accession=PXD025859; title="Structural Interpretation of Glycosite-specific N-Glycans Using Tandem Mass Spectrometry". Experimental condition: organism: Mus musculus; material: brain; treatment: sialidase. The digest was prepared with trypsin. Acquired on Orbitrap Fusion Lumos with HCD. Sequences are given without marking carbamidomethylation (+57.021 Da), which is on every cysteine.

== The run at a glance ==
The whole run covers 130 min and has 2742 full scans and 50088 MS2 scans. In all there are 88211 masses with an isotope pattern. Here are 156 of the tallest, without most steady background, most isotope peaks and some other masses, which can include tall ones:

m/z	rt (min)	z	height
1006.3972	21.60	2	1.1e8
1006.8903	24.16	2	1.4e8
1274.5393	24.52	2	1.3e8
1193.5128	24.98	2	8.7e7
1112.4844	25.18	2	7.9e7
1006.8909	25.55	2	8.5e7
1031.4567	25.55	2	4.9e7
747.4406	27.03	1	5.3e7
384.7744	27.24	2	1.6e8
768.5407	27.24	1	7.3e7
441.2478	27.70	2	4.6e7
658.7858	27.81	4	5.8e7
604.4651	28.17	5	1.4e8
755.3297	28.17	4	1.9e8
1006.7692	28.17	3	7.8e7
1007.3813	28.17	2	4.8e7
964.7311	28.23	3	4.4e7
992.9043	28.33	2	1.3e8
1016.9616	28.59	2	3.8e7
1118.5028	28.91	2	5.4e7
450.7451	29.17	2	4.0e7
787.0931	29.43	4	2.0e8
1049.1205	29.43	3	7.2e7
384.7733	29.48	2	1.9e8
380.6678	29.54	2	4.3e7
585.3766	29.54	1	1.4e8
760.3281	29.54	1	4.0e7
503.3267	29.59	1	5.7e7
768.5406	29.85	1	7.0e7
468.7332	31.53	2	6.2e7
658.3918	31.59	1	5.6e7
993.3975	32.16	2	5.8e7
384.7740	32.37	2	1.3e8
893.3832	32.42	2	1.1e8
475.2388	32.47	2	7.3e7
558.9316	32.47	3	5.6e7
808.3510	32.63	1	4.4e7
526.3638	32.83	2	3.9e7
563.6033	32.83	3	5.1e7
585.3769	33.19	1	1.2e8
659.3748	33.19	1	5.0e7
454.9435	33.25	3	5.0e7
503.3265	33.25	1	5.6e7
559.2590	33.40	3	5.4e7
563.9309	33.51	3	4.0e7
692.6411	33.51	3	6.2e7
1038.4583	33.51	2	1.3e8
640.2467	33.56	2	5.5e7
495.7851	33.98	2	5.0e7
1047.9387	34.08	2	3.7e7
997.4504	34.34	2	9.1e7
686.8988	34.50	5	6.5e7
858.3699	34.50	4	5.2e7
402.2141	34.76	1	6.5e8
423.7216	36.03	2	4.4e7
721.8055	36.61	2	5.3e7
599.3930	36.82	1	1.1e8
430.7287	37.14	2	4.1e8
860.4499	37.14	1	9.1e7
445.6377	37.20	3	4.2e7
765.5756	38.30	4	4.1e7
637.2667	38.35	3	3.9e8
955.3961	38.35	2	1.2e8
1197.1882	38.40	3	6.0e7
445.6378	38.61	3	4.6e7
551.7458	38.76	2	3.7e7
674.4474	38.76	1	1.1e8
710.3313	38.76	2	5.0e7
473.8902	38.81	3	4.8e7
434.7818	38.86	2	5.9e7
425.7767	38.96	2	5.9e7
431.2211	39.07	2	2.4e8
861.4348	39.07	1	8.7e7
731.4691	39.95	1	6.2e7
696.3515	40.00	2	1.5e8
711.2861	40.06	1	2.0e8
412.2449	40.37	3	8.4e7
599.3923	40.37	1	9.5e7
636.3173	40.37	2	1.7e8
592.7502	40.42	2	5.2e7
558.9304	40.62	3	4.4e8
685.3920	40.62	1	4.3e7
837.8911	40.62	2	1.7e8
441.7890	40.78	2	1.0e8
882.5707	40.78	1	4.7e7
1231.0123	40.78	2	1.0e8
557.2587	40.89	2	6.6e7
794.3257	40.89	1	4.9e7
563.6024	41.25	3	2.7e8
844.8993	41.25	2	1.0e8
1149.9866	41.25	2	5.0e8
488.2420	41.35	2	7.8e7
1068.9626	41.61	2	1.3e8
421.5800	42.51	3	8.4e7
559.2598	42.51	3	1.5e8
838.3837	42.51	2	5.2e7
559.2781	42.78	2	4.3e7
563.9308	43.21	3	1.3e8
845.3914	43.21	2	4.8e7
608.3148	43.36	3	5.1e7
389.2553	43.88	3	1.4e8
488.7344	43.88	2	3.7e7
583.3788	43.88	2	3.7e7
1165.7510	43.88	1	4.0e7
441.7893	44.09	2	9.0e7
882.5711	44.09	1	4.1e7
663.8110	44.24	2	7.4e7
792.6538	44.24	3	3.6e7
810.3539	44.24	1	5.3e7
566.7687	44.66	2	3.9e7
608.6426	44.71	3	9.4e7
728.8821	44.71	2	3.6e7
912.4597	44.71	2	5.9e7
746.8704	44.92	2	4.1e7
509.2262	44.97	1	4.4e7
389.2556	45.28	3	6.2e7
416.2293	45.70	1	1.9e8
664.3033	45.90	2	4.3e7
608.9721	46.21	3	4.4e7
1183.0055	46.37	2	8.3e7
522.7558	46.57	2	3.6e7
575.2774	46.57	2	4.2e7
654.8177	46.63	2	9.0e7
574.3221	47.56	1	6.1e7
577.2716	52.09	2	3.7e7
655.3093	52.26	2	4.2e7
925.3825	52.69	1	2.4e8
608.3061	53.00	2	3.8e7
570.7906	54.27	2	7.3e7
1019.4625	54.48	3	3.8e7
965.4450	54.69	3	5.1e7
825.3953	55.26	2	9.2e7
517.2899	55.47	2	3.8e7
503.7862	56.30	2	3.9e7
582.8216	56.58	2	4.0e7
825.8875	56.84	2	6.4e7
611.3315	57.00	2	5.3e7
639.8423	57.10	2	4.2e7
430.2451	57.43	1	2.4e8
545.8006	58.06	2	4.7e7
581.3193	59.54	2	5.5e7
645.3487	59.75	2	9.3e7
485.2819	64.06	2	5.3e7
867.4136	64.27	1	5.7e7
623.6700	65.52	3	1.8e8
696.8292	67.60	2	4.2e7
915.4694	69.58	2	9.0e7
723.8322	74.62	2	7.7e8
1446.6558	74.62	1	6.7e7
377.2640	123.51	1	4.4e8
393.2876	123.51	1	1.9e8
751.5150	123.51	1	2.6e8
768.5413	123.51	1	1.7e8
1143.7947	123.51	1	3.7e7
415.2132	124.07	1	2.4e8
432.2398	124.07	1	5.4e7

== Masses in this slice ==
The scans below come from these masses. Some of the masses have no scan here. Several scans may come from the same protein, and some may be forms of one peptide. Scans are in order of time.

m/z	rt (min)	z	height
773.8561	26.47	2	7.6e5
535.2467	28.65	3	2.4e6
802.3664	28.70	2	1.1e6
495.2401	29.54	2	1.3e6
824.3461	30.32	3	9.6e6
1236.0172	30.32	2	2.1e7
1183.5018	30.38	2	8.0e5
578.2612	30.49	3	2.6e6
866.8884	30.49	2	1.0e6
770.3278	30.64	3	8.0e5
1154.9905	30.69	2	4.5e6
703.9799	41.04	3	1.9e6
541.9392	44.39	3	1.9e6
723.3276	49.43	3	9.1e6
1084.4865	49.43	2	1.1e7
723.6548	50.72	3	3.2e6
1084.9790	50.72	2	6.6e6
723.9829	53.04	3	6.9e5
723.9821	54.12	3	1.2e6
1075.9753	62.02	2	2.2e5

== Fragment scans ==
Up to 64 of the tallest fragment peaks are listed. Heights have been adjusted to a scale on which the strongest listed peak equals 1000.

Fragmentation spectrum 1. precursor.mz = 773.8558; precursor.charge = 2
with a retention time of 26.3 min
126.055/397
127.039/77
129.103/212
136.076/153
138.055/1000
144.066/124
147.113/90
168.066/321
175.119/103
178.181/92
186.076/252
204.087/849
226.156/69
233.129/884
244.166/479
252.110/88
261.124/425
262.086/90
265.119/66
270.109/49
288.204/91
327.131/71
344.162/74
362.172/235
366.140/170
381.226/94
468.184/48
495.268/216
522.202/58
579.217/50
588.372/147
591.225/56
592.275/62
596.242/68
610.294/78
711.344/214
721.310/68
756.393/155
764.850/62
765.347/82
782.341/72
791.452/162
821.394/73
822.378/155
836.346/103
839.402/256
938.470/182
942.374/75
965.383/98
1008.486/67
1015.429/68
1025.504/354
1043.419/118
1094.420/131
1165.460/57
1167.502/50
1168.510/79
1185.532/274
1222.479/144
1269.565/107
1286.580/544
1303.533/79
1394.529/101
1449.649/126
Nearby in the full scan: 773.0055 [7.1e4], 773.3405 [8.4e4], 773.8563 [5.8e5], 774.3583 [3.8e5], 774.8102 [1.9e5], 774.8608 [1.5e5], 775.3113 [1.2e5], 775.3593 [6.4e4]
Peptide: PYTCSVQTDNHPK [secure]
Source protein: Neurotrimin (Ntm, Q99PJ0) (or a close relative)
Matched peaks:
126.055/397 (?)
127.039/77 (?)
129.103/212 (y1-H2O)
136.076/153 (Imm-Y)
138.055/1000 (?)
144.066/124 (?)
147.113/90 (y1)
168.066/321 (?)
175.119/103 (?)
178.181/92 (?)
186.076/252 (?)
204.087/849 (?)
226.156/69 (y2-H2O)
233.129/884 (a2)
244.166/479 (y2)
252.110/88 (NH internal)
261.124/425 (b2)
262.086/90 (TC internal)
265.119/66 (YT internal)
270.109/49 (?)
288.204/91 (?)
327.131/71 (?)
344.162/74 (b3-H2O)
362.172/235 (b3)
366.140/170 (?)
381.226/94 (y3)
468.184/48 (TDNH internal)
495.268/216 (y4)
522.202/58 (b4)
579.217/50 (?)
588.372/147 (?)
591.225/56 (b5-H2O)
592.275/62 (?)
596.242/68 (?)
610.294/78 (y5)
711.344/214 (y6)
721.310/68 (?)
756.393/155 (?)
764.850/62 (precursor-H2O^2+)
765.347/82 (precursor-H2O^2+ isotope)
782.341/72 (?)
791.452/162 (?)
821.394/73 (y7-H2O)
822.378/155 (y7-NH3)
836.346/103 (?)
839.402/256 (y7)
938.470/182 (y8)
942.374/75 (?)
965.383/98 (?)
1008.486/67 (?)
1015.429/68 (?)
1025.504/354 (y9)
1043.419/118 (?)
1094.420/131 (?)
1165.460/57 (?)
1167.502/50 (?)
1168.510/79 (y10-NH3)
1185.532/274 (y10)
1222.479/144 (?)
1269.565/107 (y11-NH3)
1286.580/544 (y11)
1303.533/79 (b11)
1394.529/101 (?)
1449.649/126 (y12)

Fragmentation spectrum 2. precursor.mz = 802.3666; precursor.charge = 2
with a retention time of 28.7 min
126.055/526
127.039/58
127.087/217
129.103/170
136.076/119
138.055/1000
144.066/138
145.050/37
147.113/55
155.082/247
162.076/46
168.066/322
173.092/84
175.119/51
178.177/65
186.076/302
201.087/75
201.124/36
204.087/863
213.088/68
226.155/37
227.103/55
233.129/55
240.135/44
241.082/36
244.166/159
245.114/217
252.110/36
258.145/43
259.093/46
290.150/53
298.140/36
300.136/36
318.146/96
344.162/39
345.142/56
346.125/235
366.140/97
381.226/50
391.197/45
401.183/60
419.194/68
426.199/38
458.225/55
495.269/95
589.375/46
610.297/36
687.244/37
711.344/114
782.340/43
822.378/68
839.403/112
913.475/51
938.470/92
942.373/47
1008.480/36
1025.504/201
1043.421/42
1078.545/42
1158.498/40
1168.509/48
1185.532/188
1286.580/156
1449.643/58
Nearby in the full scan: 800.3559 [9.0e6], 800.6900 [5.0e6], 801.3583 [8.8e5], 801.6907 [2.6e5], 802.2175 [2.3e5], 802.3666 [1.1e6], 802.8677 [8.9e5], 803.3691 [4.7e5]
Compared with scan 1, the neutral mass is about 57.02 Da heavier. Shared peaks include that scan's y5, y6, y7, y8, y9, y10, y11 and y12. Shifted by that mass: that scan's b2 to 318.146 (b3 here), b3 to 419.194 (b4 here).
Peptide: GPYTCSVQTDNHPK [secure]
Source protein: Neurotrimin (Ntm, Q99PJ0) (or a close relative)
Matched peaks:
126.055/526 (?)
127.039/58 (?)
127.087/217 (a2)
129.103/170 (y1-H2O)
136.076/119 (Imm-Y)
138.055/1000 (?)
144.066/138 (?)
145.050/37 (?)
147.113/55 (y1)
155.082/247 (b2)
162.076/46 (?)
168.066/322 (?)
173.092/84 (?)
175.119/51 (?)
178.177/65 (?)
186.076/302 (?)
201.087/75 (?)
201.124/36 (?)
204.087/863 (?)
213.088/68 (?)
226.155/37 (y2-H2O)
227.103/55 (?)
233.129/55 (?)
240.135/44 (?)
241.082/36 (?)
244.166/159 (y2)
245.114/217 (?)
252.110/36 (?)
258.145/43 (?)
259.093/46 (?)
290.150/53 (a3)
298.140/36 (?)
300.136/36 (b3-H2O)
318.146/96 (b3)
344.162/39 (?)
345.142/56 (QTD internal)
346.125/235 (?)
366.140/97 (?)
381.226/50 (y3)
391.197/45 (a4)
401.183/60 (b4-H2O)
419.194/68 (b4)
426.199/38 (?)
458.225/55 (?)
495.269/95 (y4)
589.375/46 (?)
610.297/36 (y5)
687.244/37 (?)
711.344/114 (y6)
782.340/43 (?)
822.378/68 (y7-NH3)
839.403/112 (y7)
913.475/51 (?)
938.470/92 (y8)
942.373/47 (?)
1008.480/36 (y9-NH3)
1025.504/201 (y9)
1043.421/42 (?)
1078.545/42 (?)
1158.498/40 (?)
1168.509/48 (y10-NH3)
1185.532/188 (y10)
1286.580/156 (y11)
1449.643/58 (y12)

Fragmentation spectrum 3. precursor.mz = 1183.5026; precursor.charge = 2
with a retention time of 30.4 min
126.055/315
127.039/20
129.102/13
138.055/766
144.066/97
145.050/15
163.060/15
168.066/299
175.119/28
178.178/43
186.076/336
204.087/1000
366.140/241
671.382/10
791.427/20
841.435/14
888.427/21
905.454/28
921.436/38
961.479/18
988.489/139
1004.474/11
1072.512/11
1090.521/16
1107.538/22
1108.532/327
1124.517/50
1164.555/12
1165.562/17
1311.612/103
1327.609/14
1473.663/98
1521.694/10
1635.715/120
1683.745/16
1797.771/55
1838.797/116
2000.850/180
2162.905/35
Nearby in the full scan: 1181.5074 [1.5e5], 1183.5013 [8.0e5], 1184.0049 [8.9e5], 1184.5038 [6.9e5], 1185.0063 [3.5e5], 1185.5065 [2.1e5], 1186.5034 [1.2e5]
Peptide: none found

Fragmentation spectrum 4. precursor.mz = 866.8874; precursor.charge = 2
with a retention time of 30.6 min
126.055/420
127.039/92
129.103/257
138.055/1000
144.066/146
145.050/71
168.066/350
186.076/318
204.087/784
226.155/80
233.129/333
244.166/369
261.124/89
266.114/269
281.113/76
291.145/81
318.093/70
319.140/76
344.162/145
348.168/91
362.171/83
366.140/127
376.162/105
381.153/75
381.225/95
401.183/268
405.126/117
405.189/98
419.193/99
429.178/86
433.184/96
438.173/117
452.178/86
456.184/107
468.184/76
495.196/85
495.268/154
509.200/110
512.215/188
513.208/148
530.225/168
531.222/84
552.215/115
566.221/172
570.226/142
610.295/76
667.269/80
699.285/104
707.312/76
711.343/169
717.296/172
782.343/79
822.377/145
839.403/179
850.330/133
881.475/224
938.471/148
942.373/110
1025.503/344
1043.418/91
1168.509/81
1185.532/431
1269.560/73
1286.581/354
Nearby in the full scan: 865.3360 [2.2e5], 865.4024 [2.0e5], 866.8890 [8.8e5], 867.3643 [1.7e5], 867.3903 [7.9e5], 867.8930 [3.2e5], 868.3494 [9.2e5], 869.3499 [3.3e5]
Against scan 2, this peptide measures about 129.04 Da heavier. Shared peaks include that scan's y4, y5, y6, y7, y8, y9, y10 and y11.
Peptide: EGPYTCSVQTDNHPK [secure]
Source protein: Neurotrimin (Ntm, Q99PJ0) (or a close relative)
Matched peaks:
126.055/420 (?)
127.039/92 (?)
129.103/257 (y1-H2O)
138.055/1000 (?)
144.066/146 (?)
145.050/71 (?)
168.066/350 (?)
186.076/318 (?)
204.087/784 (?)
226.155/80 (y2-H2O)
233.129/333 (?)
244.166/369 (y2)
261.124/89 (?)
266.114/269 (b3-H2O)
281.113/76 (?)
291.145/81 (?)
318.093/70 (?)
319.140/76 (?)
344.162/145 (PYT-H2O internal)
348.168/91 (?)
362.171/83 (PYT internal)
366.140/127 (?)
376.162/105 (?)
381.153/75 (?)
381.225/95 (y3)
401.183/268 (?)
405.126/117 (?)
405.189/98 (?)
419.193/99 (GPYT internal)
429.178/86 (b4-H2O)
433.184/96 (?)
438.173/117 (?)
452.178/86 (?)
456.184/107 (?)
468.184/76 (TDNH internal)
495.196/85 (?)
495.268/154 (y4)
509.200/110 (?)
512.215/188 (?)
513.208/148 (?)
530.225/168 (b5-H2O)
531.222/84 (?)
552.215/115 (?)
566.221/172 (?)
570.226/142 (?)
610.295/76 (y5)
667.269/80 (?)
699.285/104 (?)
707.312/76 (?)
711.343/169 (y6)
717.296/172 (?)
782.343/79 (?)
822.377/145 (y7-NH3)
839.403/179 (y7)
850.330/133 (?)
881.475/224 (?)
938.471/148 (y8)
942.373/110 (?)
1025.503/344 (y9)
1043.418/91 (?)
1168.509/81 (y10-NH3)
1185.532/431 (y10)
1269.560/73 (y11-NH3)
1286.581/354 (y11)

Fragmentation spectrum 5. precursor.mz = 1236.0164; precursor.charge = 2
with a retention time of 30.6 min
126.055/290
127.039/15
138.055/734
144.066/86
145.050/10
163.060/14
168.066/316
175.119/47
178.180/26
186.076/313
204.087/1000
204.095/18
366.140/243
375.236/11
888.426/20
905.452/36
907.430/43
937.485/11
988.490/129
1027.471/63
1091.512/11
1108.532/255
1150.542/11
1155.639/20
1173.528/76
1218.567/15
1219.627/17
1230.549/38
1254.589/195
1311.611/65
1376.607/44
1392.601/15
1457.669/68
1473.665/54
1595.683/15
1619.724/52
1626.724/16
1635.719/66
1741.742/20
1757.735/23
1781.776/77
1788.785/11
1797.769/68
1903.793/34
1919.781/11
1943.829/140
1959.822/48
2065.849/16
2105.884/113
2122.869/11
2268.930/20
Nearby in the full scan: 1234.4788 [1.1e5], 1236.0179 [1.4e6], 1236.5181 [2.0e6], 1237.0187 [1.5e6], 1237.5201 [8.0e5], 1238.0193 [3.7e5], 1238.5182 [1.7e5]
Peptide: AMDN[+1565.5601]VTVR [probable]
Source protein: Neurotrimin (Ntm, Q99PJ0) (or a close relative)
Matched peaks:
126.055/290 (?)
127.039/15 (?)
138.055/734 (ox HexNAc fragment)
144.066/86 (ox HexNAc fragment)
145.050/10 (?)
163.060/14 (?)
168.066/316 (ox HexNAc-2H2O)
175.119/47 (y1)
178.180/26 (?)
186.076/313 (ox HexNAc-H2O)
204.087/1000 (ox HexNAc)
204.095/18 (?)
366.140/243 (ox HexHexNAc)
375.236/11 (y3)
888.426/20 (?)
905.452/36 (Y0)
907.430/43 (?)
937.485/11 (?)
988.490/129 (?)
1027.471/63 (?)
1091.512/11 (?)
1108.532/255 (Y1)
1150.542/11 (?)
1155.639/20 (?)
1173.528/76 (?)
1218.567/15 (?)
1219.627/17 (?)
1230.549/38 (?)
1254.589/195 (Y1+Fuc)
1311.611/65 (Y2)
1376.607/44 (?)
1392.601/15 (?)
1457.669/68 (Y2+Fuc)
1473.665/54 (Y3)
1595.683/15 (?)
1619.724/52 (?)
1626.724/16 (?)
1635.719/66 (Y4)
1741.742/20 (?)
1757.735/23 (?)
1781.776/77 (?)
1788.785/11 (?)
1797.769/68 (Y5)
1903.793/34 (?)
1919.781/11 (?)
1943.829/140 (?)
1959.822/48 (?)
2065.849/16 (?)
2105.884/113 (?)
2122.869/11 (?)
2268.930/20 (?)

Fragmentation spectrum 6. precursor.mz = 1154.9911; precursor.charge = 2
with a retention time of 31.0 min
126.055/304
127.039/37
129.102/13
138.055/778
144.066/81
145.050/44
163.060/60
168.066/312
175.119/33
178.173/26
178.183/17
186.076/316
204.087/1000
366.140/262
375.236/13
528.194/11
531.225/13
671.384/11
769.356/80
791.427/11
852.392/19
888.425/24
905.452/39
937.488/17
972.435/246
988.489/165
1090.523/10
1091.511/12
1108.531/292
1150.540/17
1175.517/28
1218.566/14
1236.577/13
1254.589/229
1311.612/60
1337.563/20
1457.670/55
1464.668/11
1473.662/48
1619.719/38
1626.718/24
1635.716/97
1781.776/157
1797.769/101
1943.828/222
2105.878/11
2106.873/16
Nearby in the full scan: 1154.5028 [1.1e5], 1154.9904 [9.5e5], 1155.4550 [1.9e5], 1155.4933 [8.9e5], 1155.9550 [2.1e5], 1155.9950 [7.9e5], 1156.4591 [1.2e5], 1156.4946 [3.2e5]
Peptide: AMDNVTVR with an N-glycan of about 1404 Da, composition not settled [probable]
Source protein: Neurotrimin (Ntm, Q99PJ0) (or a close relative)
Matched peaks:
126.055/304 (?)
127.039/37 (?)
129.102/13 (?)
138.055/778 (ox HexNAc fragment)
144.066/81 (ox HexNAc fragment)
145.050/44 (?)
163.060/60 (?)
168.066/312 (ox HexNAc-2H2O)
175.119/33 (y1)
178.173/26 (?)
178.183/17 (?)
186.076/316 (ox HexNAc-H2O)
204.087/1000 (ox HexNAc)
366.140/262 (ox HexHexNAc)
375.236/13 (y3)
528.194/11 (ox Hex2HexNAc)
531.225/13 (b5)
671.384/11 (?)
769.356/80 (?)
791.427/11 (?)
852.392/19 (?)
888.425/24 (?)
905.452/39 (Y0)
937.488/17 (?)
972.435/246 (?)
988.489/165 (?)
1090.523/10 (?)
1091.511/12 (?)
1108.531/292 (Y1)
1150.540/17 (?)
1175.517/28 (?)
1218.566/14 (?)
1236.577/13 (?)
1254.589/229 (Y1+Fuc)
1311.612/60 (Y2)
1337.563/20 (?)
1457.670/55 (Y2+Fuc)
1464.668/11 (?)
1473.662/48 (Y3)
1619.719/38 (?)
1626.718/24 (?)
1635.716/97 (Y4)
1781.776/157 (?)
1797.769/101 (Y5)
1943.828/222 (?)
2105.878/11 (?)
2106.873/16 (?)

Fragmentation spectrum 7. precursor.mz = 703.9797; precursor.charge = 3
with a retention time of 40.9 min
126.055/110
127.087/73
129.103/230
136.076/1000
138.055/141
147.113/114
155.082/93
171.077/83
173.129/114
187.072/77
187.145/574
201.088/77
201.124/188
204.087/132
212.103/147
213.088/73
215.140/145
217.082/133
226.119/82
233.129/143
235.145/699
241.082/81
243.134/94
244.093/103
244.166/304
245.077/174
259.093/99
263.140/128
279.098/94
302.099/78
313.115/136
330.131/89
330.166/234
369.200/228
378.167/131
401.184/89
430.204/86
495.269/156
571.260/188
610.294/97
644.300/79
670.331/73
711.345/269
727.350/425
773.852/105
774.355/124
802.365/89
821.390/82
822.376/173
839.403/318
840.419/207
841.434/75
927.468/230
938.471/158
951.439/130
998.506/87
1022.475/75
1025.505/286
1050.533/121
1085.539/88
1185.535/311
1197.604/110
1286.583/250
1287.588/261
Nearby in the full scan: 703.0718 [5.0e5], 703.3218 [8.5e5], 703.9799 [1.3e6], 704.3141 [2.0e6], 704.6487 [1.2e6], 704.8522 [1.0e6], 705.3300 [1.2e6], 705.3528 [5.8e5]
Compared with scan 4, the neutral mass is about 377.16 Da heavier. Shared peaks include scan 4's y4, y5, y6, y7, y8, y9, y10 and y11.
Peptide: VYDEGPYTCSVQTDNHPK [secure]
Source protein: Neurotrimin (Ntm, Q99PJ0) (or a close relative)
Matched peaks:
126.055/110 (?)
127.087/73 (GP-CO internal)
129.103/230 (y1-H2O)
136.076/1000 (Imm-Y)
138.055/141 (?)
147.113/114 (y1)
155.082/93 (GP internal)
171.077/83 (?)
173.129/114 (?)
187.072/77 (EG internal)
187.145/574 (?)
201.088/77 (?)
201.124/188 (?)
204.087/132 (?)
212.103/147 (?)
213.088/73 (?)
215.140/145 (?)
217.082/133 (TD internal)
226.119/82 (?)
233.129/143 (?)
235.145/699 (a2)
241.082/81 (?)
243.134/94 (?)
244.093/103 (?)
244.166/304 (y2)
245.077/174 (DE internal)
259.093/99 (?)
263.140/128 (b2)
279.098/94 (YD internal)
302.099/78 (DEG internal)
313.115/136 (?)
330.131/89 (?)
330.166/234 (?)
369.200/228 (?)
378.167/131 (b3)
401.184/89 (?)
430.204/86 (?)
495.269/156 (y4)
571.260/188 (?)
610.294/97 (y5)
644.300/79 (?)
670.331/73 (?)
711.345/269 (y6)
727.350/425 (?)
773.852/105 (y13^2+)
774.355/124 (y13^2+ isotope)
802.365/89 (y14^2+)
821.390/82 (y7-H2O)
822.376/173 (y7-NH3)
839.403/318 (y7)
840.419/207 (?)
841.434/75 (?)
927.468/230 (?)
938.471/158 (y8)
951.439/130 (?)
998.506/87 (?)
1022.475/75 (?)
1025.505/286 (y9)
1050.533/121 (?)
1085.539/88 (?)
1185.535/311 (y10)
1197.604/110 (?)
1286.583/250 (y11)
1287.588/261 (y11 isotope)

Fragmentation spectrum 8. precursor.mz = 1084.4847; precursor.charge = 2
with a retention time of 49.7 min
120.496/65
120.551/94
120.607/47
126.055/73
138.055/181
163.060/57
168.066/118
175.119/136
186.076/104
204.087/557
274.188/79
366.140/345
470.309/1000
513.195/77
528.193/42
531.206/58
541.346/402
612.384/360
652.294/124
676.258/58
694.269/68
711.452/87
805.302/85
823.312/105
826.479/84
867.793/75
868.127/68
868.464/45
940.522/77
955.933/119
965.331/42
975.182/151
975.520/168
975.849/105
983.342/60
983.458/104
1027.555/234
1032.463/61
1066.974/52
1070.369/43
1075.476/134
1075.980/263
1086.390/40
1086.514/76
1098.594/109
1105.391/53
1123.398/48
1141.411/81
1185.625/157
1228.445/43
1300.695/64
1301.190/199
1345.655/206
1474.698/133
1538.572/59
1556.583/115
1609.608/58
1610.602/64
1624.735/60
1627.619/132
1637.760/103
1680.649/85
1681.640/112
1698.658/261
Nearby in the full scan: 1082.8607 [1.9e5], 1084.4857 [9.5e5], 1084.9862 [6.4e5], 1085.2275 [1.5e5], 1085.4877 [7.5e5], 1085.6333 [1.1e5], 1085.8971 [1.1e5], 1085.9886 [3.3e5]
Peptide: EQSGEYECSASNDVAAPVVR [secure]
Source protein: Neurotrimin (Ntm, Q99PJ0)
Matched peaks:
120.496/65 (?)
120.551/94 (?)
120.607/47 (?)
126.055/73 (?)
138.055/181 (?)
163.060/57 (?)
168.066/118 (?)
175.119/136 (y1)
186.076/104 (?)
204.087/557 (?)
274.188/79 (y2)
366.140/345 (?)
470.309/1000 (y4)
513.195/77 (b5-H2O)
528.193/42 (?)
531.206/58 (b5)
541.346/402 (y5)
612.384/360 (y6)
652.294/124 (?)
676.258/58 (b6-H2O)
694.269/68 (b6)
711.452/87 (y7)
805.302/85 (b7-H2O)
823.312/105 (b7)
826.479/84 (y8)
867.793/75 (?)
868.127/68 (?)
868.464/45 (?)
940.522/77 (y9)
955.933/119 (y18^2+)
965.331/42 (b8-H2O)
975.182/151 (?)
975.520/168 (?)
975.849/105 (?)
983.342/60 (b8)
983.458/104 (?)
1027.555/234 (y10)
1032.463/61 (?)
1066.974/52 (?)
1070.369/43 (b9)
1075.476/134 (precursor-H2O^2+)
1075.980/263 (precursor-NH3^2+)
1086.390/40 (?)
1086.514/76 (?)
1098.594/109 (y11)
1105.391/53 (?)
1123.398/48 (b10-H2O)
1141.411/81 (b10)
1185.625/157 (y12)
1228.445/43 (b11)
1300.695/64 (?)
1301.190/199 (?)
1345.655/206 (y13)
1474.698/133 (y14)
1538.572/59 (b14-H2O)
1556.583/115 (b14)
1609.608/58 (b15-H2O)
1610.602/64 (b15-NH3)
1624.735/60 (?)
1627.619/132 (b15)
1637.760/103 (y15)
1680.649/85 (b16-H2O)
1681.640/112 (b16-NH3)
1698.658/261 (b16)

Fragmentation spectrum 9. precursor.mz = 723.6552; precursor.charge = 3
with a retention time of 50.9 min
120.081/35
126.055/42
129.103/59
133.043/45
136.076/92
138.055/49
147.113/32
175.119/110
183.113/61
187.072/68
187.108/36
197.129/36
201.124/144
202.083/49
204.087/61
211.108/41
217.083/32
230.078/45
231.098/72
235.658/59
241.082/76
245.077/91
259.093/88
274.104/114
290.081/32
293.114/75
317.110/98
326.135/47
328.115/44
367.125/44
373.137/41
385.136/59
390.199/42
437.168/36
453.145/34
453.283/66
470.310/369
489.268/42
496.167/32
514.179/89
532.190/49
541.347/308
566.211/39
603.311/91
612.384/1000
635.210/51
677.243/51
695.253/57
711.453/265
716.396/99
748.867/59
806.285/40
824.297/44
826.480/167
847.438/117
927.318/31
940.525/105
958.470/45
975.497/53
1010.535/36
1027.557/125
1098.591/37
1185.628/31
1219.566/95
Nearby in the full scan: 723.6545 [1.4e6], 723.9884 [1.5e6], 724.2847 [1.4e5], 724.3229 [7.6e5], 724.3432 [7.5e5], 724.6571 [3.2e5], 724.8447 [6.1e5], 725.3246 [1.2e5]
Relative to scan 8, this peptide measures about 0.99 Da heavier. The peaks in common include that scan's y5, y6, y7, y8, y9, y10, y11 and y12. Shifted by that mass: scan 8's b5 to 532.190, b6 to 695.253, b7 to 824.297.
Peptide: EQ[+0.9840]SGEYECSASNDVAAPVVR [probable]
Source protein: Neurotrimin (Ntm, Q99PJ0)
Matched peaks:
120.081/35 (?)
126.055/42 (?)
129.103/59 (?)
133.043/45 (Imm-C(cam))
136.076/92 (Imm-Y)
138.055/49 (?)
147.113/32 (?)
175.119/110 (y1)
183.113/61 (?)
187.072/68 (GE internal)
187.108/36 (?)
197.129/36 (PV internal)
201.124/144 (?)
202.083/49 (SN internal)
204.087/61 (?)
211.108/41 (?)
217.083/32 (Q[+0.9840]S internal)
230.078/45 (ND internal)
231.098/72 (a2)
235.658/59 (y4^2+)
241.082/76 (b2-H2O)
245.077/91 (?)
259.093/88 (b2)
274.104/114 (Q[+0.9840]SG internal)
290.081/32 (EC internal)
293.114/75 (EY internal)
317.110/98 (SND internal)
326.135/47 (?)
328.115/44 (b3-H2O)
367.125/44 (?)
373.137/41 (?)
385.136/59 (b4-H2O)
390.199/42 (?)
437.168/36 (SGEY internal)
453.145/34 (YEC internal)
453.283/66 (y4-NH3)
470.310/369 (y4)
489.268/42 (?)
496.167/32 (?)
514.179/89 (b5-H2O)
532.190/49 (b5)
541.347/308 (y5)
566.211/39 (?)
603.311/91 (?)
612.384/1000 (y6)
635.210/51 (?)
677.243/51 (b6-H2O)
695.253/57 (b6)
711.453/265 (y7)
716.396/99 (?)
748.867/59 (?)
806.285/40 (b7-H2O)
824.297/44 (b7)
826.480/167 (y8)
847.438/117 (?)
927.318/31 (?)
940.525/105 (y9)
958.470/45 (?)
975.497/53 (?)
1010.535/36 (y10-NH3)
1027.557/125 (y10)
1098.591/37 (y11)
1185.628/31 (y12)
1219.566/95 (?)

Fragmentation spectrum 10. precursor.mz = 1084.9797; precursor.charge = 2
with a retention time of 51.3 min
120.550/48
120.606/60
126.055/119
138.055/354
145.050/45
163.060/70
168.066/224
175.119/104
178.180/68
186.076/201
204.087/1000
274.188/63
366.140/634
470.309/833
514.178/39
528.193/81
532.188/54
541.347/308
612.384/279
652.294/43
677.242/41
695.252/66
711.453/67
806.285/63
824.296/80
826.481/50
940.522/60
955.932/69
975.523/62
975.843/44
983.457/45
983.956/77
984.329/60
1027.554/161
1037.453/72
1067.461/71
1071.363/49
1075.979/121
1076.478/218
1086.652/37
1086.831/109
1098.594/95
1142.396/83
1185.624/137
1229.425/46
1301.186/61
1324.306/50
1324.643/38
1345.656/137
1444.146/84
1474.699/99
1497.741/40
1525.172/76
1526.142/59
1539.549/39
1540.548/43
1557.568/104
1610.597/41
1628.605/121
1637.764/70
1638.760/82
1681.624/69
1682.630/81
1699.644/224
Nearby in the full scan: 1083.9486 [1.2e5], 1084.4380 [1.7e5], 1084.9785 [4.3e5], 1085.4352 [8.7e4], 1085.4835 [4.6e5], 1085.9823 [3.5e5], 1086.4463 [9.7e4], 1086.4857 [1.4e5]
The same neutral mass as scan 9, at another charge and at about the same time. The peaks in common include scan 9's y5, y6, y7, y8, y9, y10, y11 and y12.
Peptide: EQ[+0.9840]SGEYECSASNDVAAPVVR [secure]
Source protein: Neurotrimin (Ntm, Q99PJ0)
Matched peaks:
120.550/48 (?)
120.606/60 (?)
126.055/119 (?)
138.055/354 (?)
145.050/45 (?)
163.060/70 (?)
168.066/224 (?)
175.119/104 (y1)
178.180/68 (?)
186.076/201 (?)
204.087/1000 (?)
274.188/63 (y2)
366.140/634 (?)
470.309/833 (y4)
514.178/39 (b5-H2O)
528.193/81 (?)
532.188/54 (b5)
541.347/308 (y5)
612.384/279 (y6)
652.294/43 (?)
677.242/41 (b6-H2O)
695.252/66 (b6)
711.453/67 (y7)
806.285/63 (b7-H2O)
824.296/80 (b7)
826.481/50 (y8)
940.522/60 (y9)
955.932/69 (y18^2+)
975.523/62 (?)
975.843/44 (?)
983.457/45 (?)
983.956/77 (?)
984.329/60 (b8)
1027.554/161 (y10)
1037.453/72 (?)
1067.461/71 (?)
1071.363/49 (b9)
1075.979/121 (precursor-H2O^2+)
1076.478/218 (precursor-H2O^2+ isotope)
1086.652/37 (?)
1086.831/109 (?)
1098.594/95 (y11)
1142.396/83 (b10)
1185.624/137 (y12)
1229.425/46 (b11)
1301.186/61 (?)
1324.306/50 (?)
1324.643/38 (?)
1345.656/137 (y13)
1444.146/84 (?)
1474.699/99 (y14)
1497.741/40 (?)
1525.172/76 (?)
1526.142/59 (?)
1539.549/39 (b14-H2O)
1540.548/43 (b14-NH3)
1557.568/104 (b14)
1610.597/41 (b15-H2O)
1628.605/121 (b15)
1637.764/70 (y15)
1638.760/82 (y15 isotope)
1681.624/69 (b16-H2O)
1682.630/81 (b16-H2O isotope)
1699.644/224 (b16)

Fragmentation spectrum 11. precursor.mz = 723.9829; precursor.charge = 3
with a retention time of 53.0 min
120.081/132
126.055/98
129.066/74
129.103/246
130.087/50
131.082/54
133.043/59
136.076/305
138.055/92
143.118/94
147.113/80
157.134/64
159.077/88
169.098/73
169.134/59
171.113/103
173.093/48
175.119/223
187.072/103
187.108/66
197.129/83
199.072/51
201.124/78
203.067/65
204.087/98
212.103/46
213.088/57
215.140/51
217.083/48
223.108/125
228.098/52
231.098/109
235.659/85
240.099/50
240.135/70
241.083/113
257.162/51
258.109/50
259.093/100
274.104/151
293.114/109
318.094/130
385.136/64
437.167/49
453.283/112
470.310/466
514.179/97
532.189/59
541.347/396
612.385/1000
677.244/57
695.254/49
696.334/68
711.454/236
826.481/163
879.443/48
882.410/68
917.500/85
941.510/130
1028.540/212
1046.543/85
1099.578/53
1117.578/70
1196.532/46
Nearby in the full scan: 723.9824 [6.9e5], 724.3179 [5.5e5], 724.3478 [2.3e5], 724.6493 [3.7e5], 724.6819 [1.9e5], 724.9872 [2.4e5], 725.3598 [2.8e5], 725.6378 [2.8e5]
Against scan 10, the neutral mass is about 0.98 Da heavier. Recurring here: that scan's b5, b6, y1, y4, y5, y6, y7 and y8. Shifted by that mass: that scan's y9 to 941.510, y10 to 1028.540, y11 to 1099.578.
Peptide: EQ[+0.9840]SGEYECSASN[+0.9840]DVAAPVVR [probable]
Source protein: Neurotrimin (Ntm, Q99PJ0)
Matched peaks:
120.081/132 (?)
126.055/98 (?)
129.066/74 (?)
129.103/246 (?)
130.087/50 (?)
131.082/54 (SA-CO internal)
133.043/59 (Imm-C(cam))
136.076/305 (Imm-Y)
138.055/92 (?)
143.118/94 (VA-CO internal)
147.113/80 (?)
157.134/64 (?)
159.077/88 (SA internal)
169.098/73 (AP internal)
169.134/59 (PV-CO internal)
171.113/103 (VA internal)
173.093/48 (?)
175.119/223 (y1)
187.072/103 (GE internal)
187.108/66 (?)
197.129/83 (PV internal)
199.072/51 (Q[+0.9840]S-H2O internal)
201.124/78 (?)
203.067/65 (SN[+0.9840] internal)
204.087/98 (?)
212.103/46 (?)
213.088/57 (?)
215.140/51 (?)
217.083/48 (Q[+0.9840]S internal)
223.108/125 (?)
228.098/52 (?)
231.098/109 (a2)
235.659/85 (y4^2+)
240.099/50 (?)
240.135/70 (AAP internal)
241.083/113 (b2-H2O)
257.162/51 (y2-NH3)
258.109/50 (?)
259.093/100 (b2)
274.104/151 (Q[+0.9840]SG internal)
293.114/109 (EY internal)
318.094/130 (SN[+0.9840]D internal)
385.136/64 (b4-H2O)
437.167/49 (SGEY internal)
453.283/112 (y4-NH3)
470.310/466 (y4)
514.179/97 (b5-H2O)
532.189/59 (b5)
541.347/396 (y5)
612.385/1000 (y6)
677.244/57 (b6-H2O)
695.254/49 (b6)
696.334/68 (?)
711.454/236 (y7)
826.481/163 (y8)
879.443/48 (?)
882.410/68 (?)
917.500/85 (?)
941.510/130 (y9)
1028.540/212 (y10)
1046.543/85 (?)
1099.578/53 (y11)
1117.578/70 (?)
1196.532/46 (?)

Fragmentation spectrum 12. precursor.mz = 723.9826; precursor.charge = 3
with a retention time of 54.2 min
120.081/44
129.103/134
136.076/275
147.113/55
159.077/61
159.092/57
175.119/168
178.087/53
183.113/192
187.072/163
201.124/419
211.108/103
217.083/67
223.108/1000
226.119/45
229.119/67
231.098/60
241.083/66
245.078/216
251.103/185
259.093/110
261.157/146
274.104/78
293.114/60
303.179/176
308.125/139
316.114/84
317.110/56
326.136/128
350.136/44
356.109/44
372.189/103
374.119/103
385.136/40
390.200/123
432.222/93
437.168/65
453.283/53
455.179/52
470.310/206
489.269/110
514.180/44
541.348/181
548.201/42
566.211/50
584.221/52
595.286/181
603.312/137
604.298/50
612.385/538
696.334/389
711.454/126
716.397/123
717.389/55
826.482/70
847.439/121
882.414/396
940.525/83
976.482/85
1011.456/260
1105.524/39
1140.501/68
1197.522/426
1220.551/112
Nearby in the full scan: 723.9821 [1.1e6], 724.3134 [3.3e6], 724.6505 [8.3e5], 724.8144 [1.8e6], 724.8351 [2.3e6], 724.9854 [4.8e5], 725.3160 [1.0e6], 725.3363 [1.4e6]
Peptide: EQ[+0.9840]SGEYECSASN[+0.9840]DVAAPVVR [uncertain]; or EQ[+0.9840]SGEYECSASNDVAAPVVR isolated at M+1 [uncertain]
The extra dalton could be deamidation or an isotope peak.
Source protein: Neurotrimin (Ntm, Q99PJ0)
Matched peaks, taking the likeliest candidate:
120.081/44 (?)
129.103/134 (?)
136.076/275 (Imm-Y)
147.113/55 (?)
159.077/61 (?)
159.092/57 (?)
175.119/168 (y1)
178.087/53 (?)
183.113/192 (?)
187.072/163 (?)
201.124/419 (?)
211.108/103 (?)
217.083/67 (?)
223.108/1000 (?)
226.119/45 (?)
229.119/67 (?)
231.098/60 (a2)
241.083/66 (b2-H2O)
245.078/216 (?)
251.103/185 (?)
259.093/110 (b2)
261.157/146 (?)
274.104/78 (Q[+0.9840]SG internal)
293.114/60 (?)
303.179/176 (?)
308.125/139 (?)
316.114/84 (?)
317.110/56 (?)
326.136/128 (?)
350.136/44 (GEY internal)
356.109/44 (?)
372.189/103 (?)
374.119/103 (?)
385.136/40 (b4-H2O)
390.200/123 (?)
432.222/93 (?)
437.168/65 (SGEY internal)
453.283/53 (y4-NH3)
455.179/52 (?)
470.310/206 (y4)
489.269/110 (?)
514.180/44 (b5-H2O)
541.348/181 (y5)
548.201/42 (?)
566.211/50 (?)
584.221/52 (?)
595.286/181 (?)
603.312/137 (?)
604.298/50 (?)
612.385/538 (y6)
696.334/389 (?)
711.454/126 (y7)
716.397/123 (?)
717.389/55 (?)
826.482/70 (y8)
847.439/121 (?)
882.414/396 (?)
940.525/83 (?)
976.482/85 (?)
1011.456/260 (?)
1105.524/39 (?)
1140.501/68 (?)
1197.522/426 (?)
1220.551/112 (?)

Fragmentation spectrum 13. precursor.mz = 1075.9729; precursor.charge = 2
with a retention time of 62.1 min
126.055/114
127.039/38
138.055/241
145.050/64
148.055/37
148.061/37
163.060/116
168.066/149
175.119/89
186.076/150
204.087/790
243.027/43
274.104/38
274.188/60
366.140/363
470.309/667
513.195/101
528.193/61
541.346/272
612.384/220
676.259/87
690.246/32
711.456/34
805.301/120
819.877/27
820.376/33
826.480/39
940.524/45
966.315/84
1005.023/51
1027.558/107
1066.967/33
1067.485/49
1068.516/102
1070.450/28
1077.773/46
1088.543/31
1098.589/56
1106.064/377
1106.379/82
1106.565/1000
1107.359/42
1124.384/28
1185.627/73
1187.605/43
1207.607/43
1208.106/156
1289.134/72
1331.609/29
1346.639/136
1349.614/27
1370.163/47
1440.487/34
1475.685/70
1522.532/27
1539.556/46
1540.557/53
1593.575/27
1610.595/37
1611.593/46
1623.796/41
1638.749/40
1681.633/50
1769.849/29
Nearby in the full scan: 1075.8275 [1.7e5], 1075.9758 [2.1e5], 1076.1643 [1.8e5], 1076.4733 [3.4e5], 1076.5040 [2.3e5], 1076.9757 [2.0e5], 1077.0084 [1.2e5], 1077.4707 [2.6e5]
Peptide: no confident match

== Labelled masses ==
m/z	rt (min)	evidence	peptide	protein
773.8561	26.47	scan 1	PYTCSVQTDNHPK	Ntm (or a close relative)
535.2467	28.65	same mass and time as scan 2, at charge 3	GPYTCSVQTDNHPK	Ntm (or a close relative)
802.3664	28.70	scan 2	GPYTCSVQTDNHPK	Ntm (or a close relative)
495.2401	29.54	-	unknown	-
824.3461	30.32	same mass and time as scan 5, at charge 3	AMDN[+1565.5601]VTVR	Ntm (or a close relative)
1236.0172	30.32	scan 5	AMDN[+1565.5601]VTVR	Ntm (or a close relative)
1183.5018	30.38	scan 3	unknown	-
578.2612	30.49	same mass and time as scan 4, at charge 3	EGPYTCSVQTDNHPK	Ntm (or a close relative)
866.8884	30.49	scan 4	EGPYTCSVQTDNHPK	Ntm (or a close relative)
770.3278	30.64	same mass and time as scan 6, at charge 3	AMDNVTVR with an N-glycan of about 1404 Da, composition not settled	Ntm (or a close relative)
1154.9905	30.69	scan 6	AMDNVTVR, glycosylated (about 1404 Da of glycan, composition uncertain)	Ntm (or a close relative)
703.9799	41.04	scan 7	VYDEGPYTCSVQTDNHPK	Ntm (or a close relative)
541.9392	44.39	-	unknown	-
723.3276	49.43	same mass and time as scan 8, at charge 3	EQSGEYECSASNDVAAPVVR	Ntm
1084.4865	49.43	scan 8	EQSGEYECSASNDVAAPVVR	Ntm
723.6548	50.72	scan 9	EQ[+0.9840]SGEYECSASNDVAAPVVR	Ntm
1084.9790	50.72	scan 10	EQ[+0.9840]SGEYECSASNDVAAPVVR	Ntm
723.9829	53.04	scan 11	EQ[+0.9840]SGEYECSASN[+0.9840]DVAAPVVR	Ntm
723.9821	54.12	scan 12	EQ[+0.9840]SGEYECSASN[+0.9840]DVAAPVVR (uncertain)	Ntm
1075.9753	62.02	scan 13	unknown	-

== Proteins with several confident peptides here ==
- Scans 1, 2, 4, 5, 6, 7, 8, 9, 10, 11 and 12: 6 peptides of Neurotrimin (Ntm, Q99PJ0). These scans cover residues 41-48, 107-124 and 194-213 of its 344 residues. 5 of the peptides could also come from a close relative.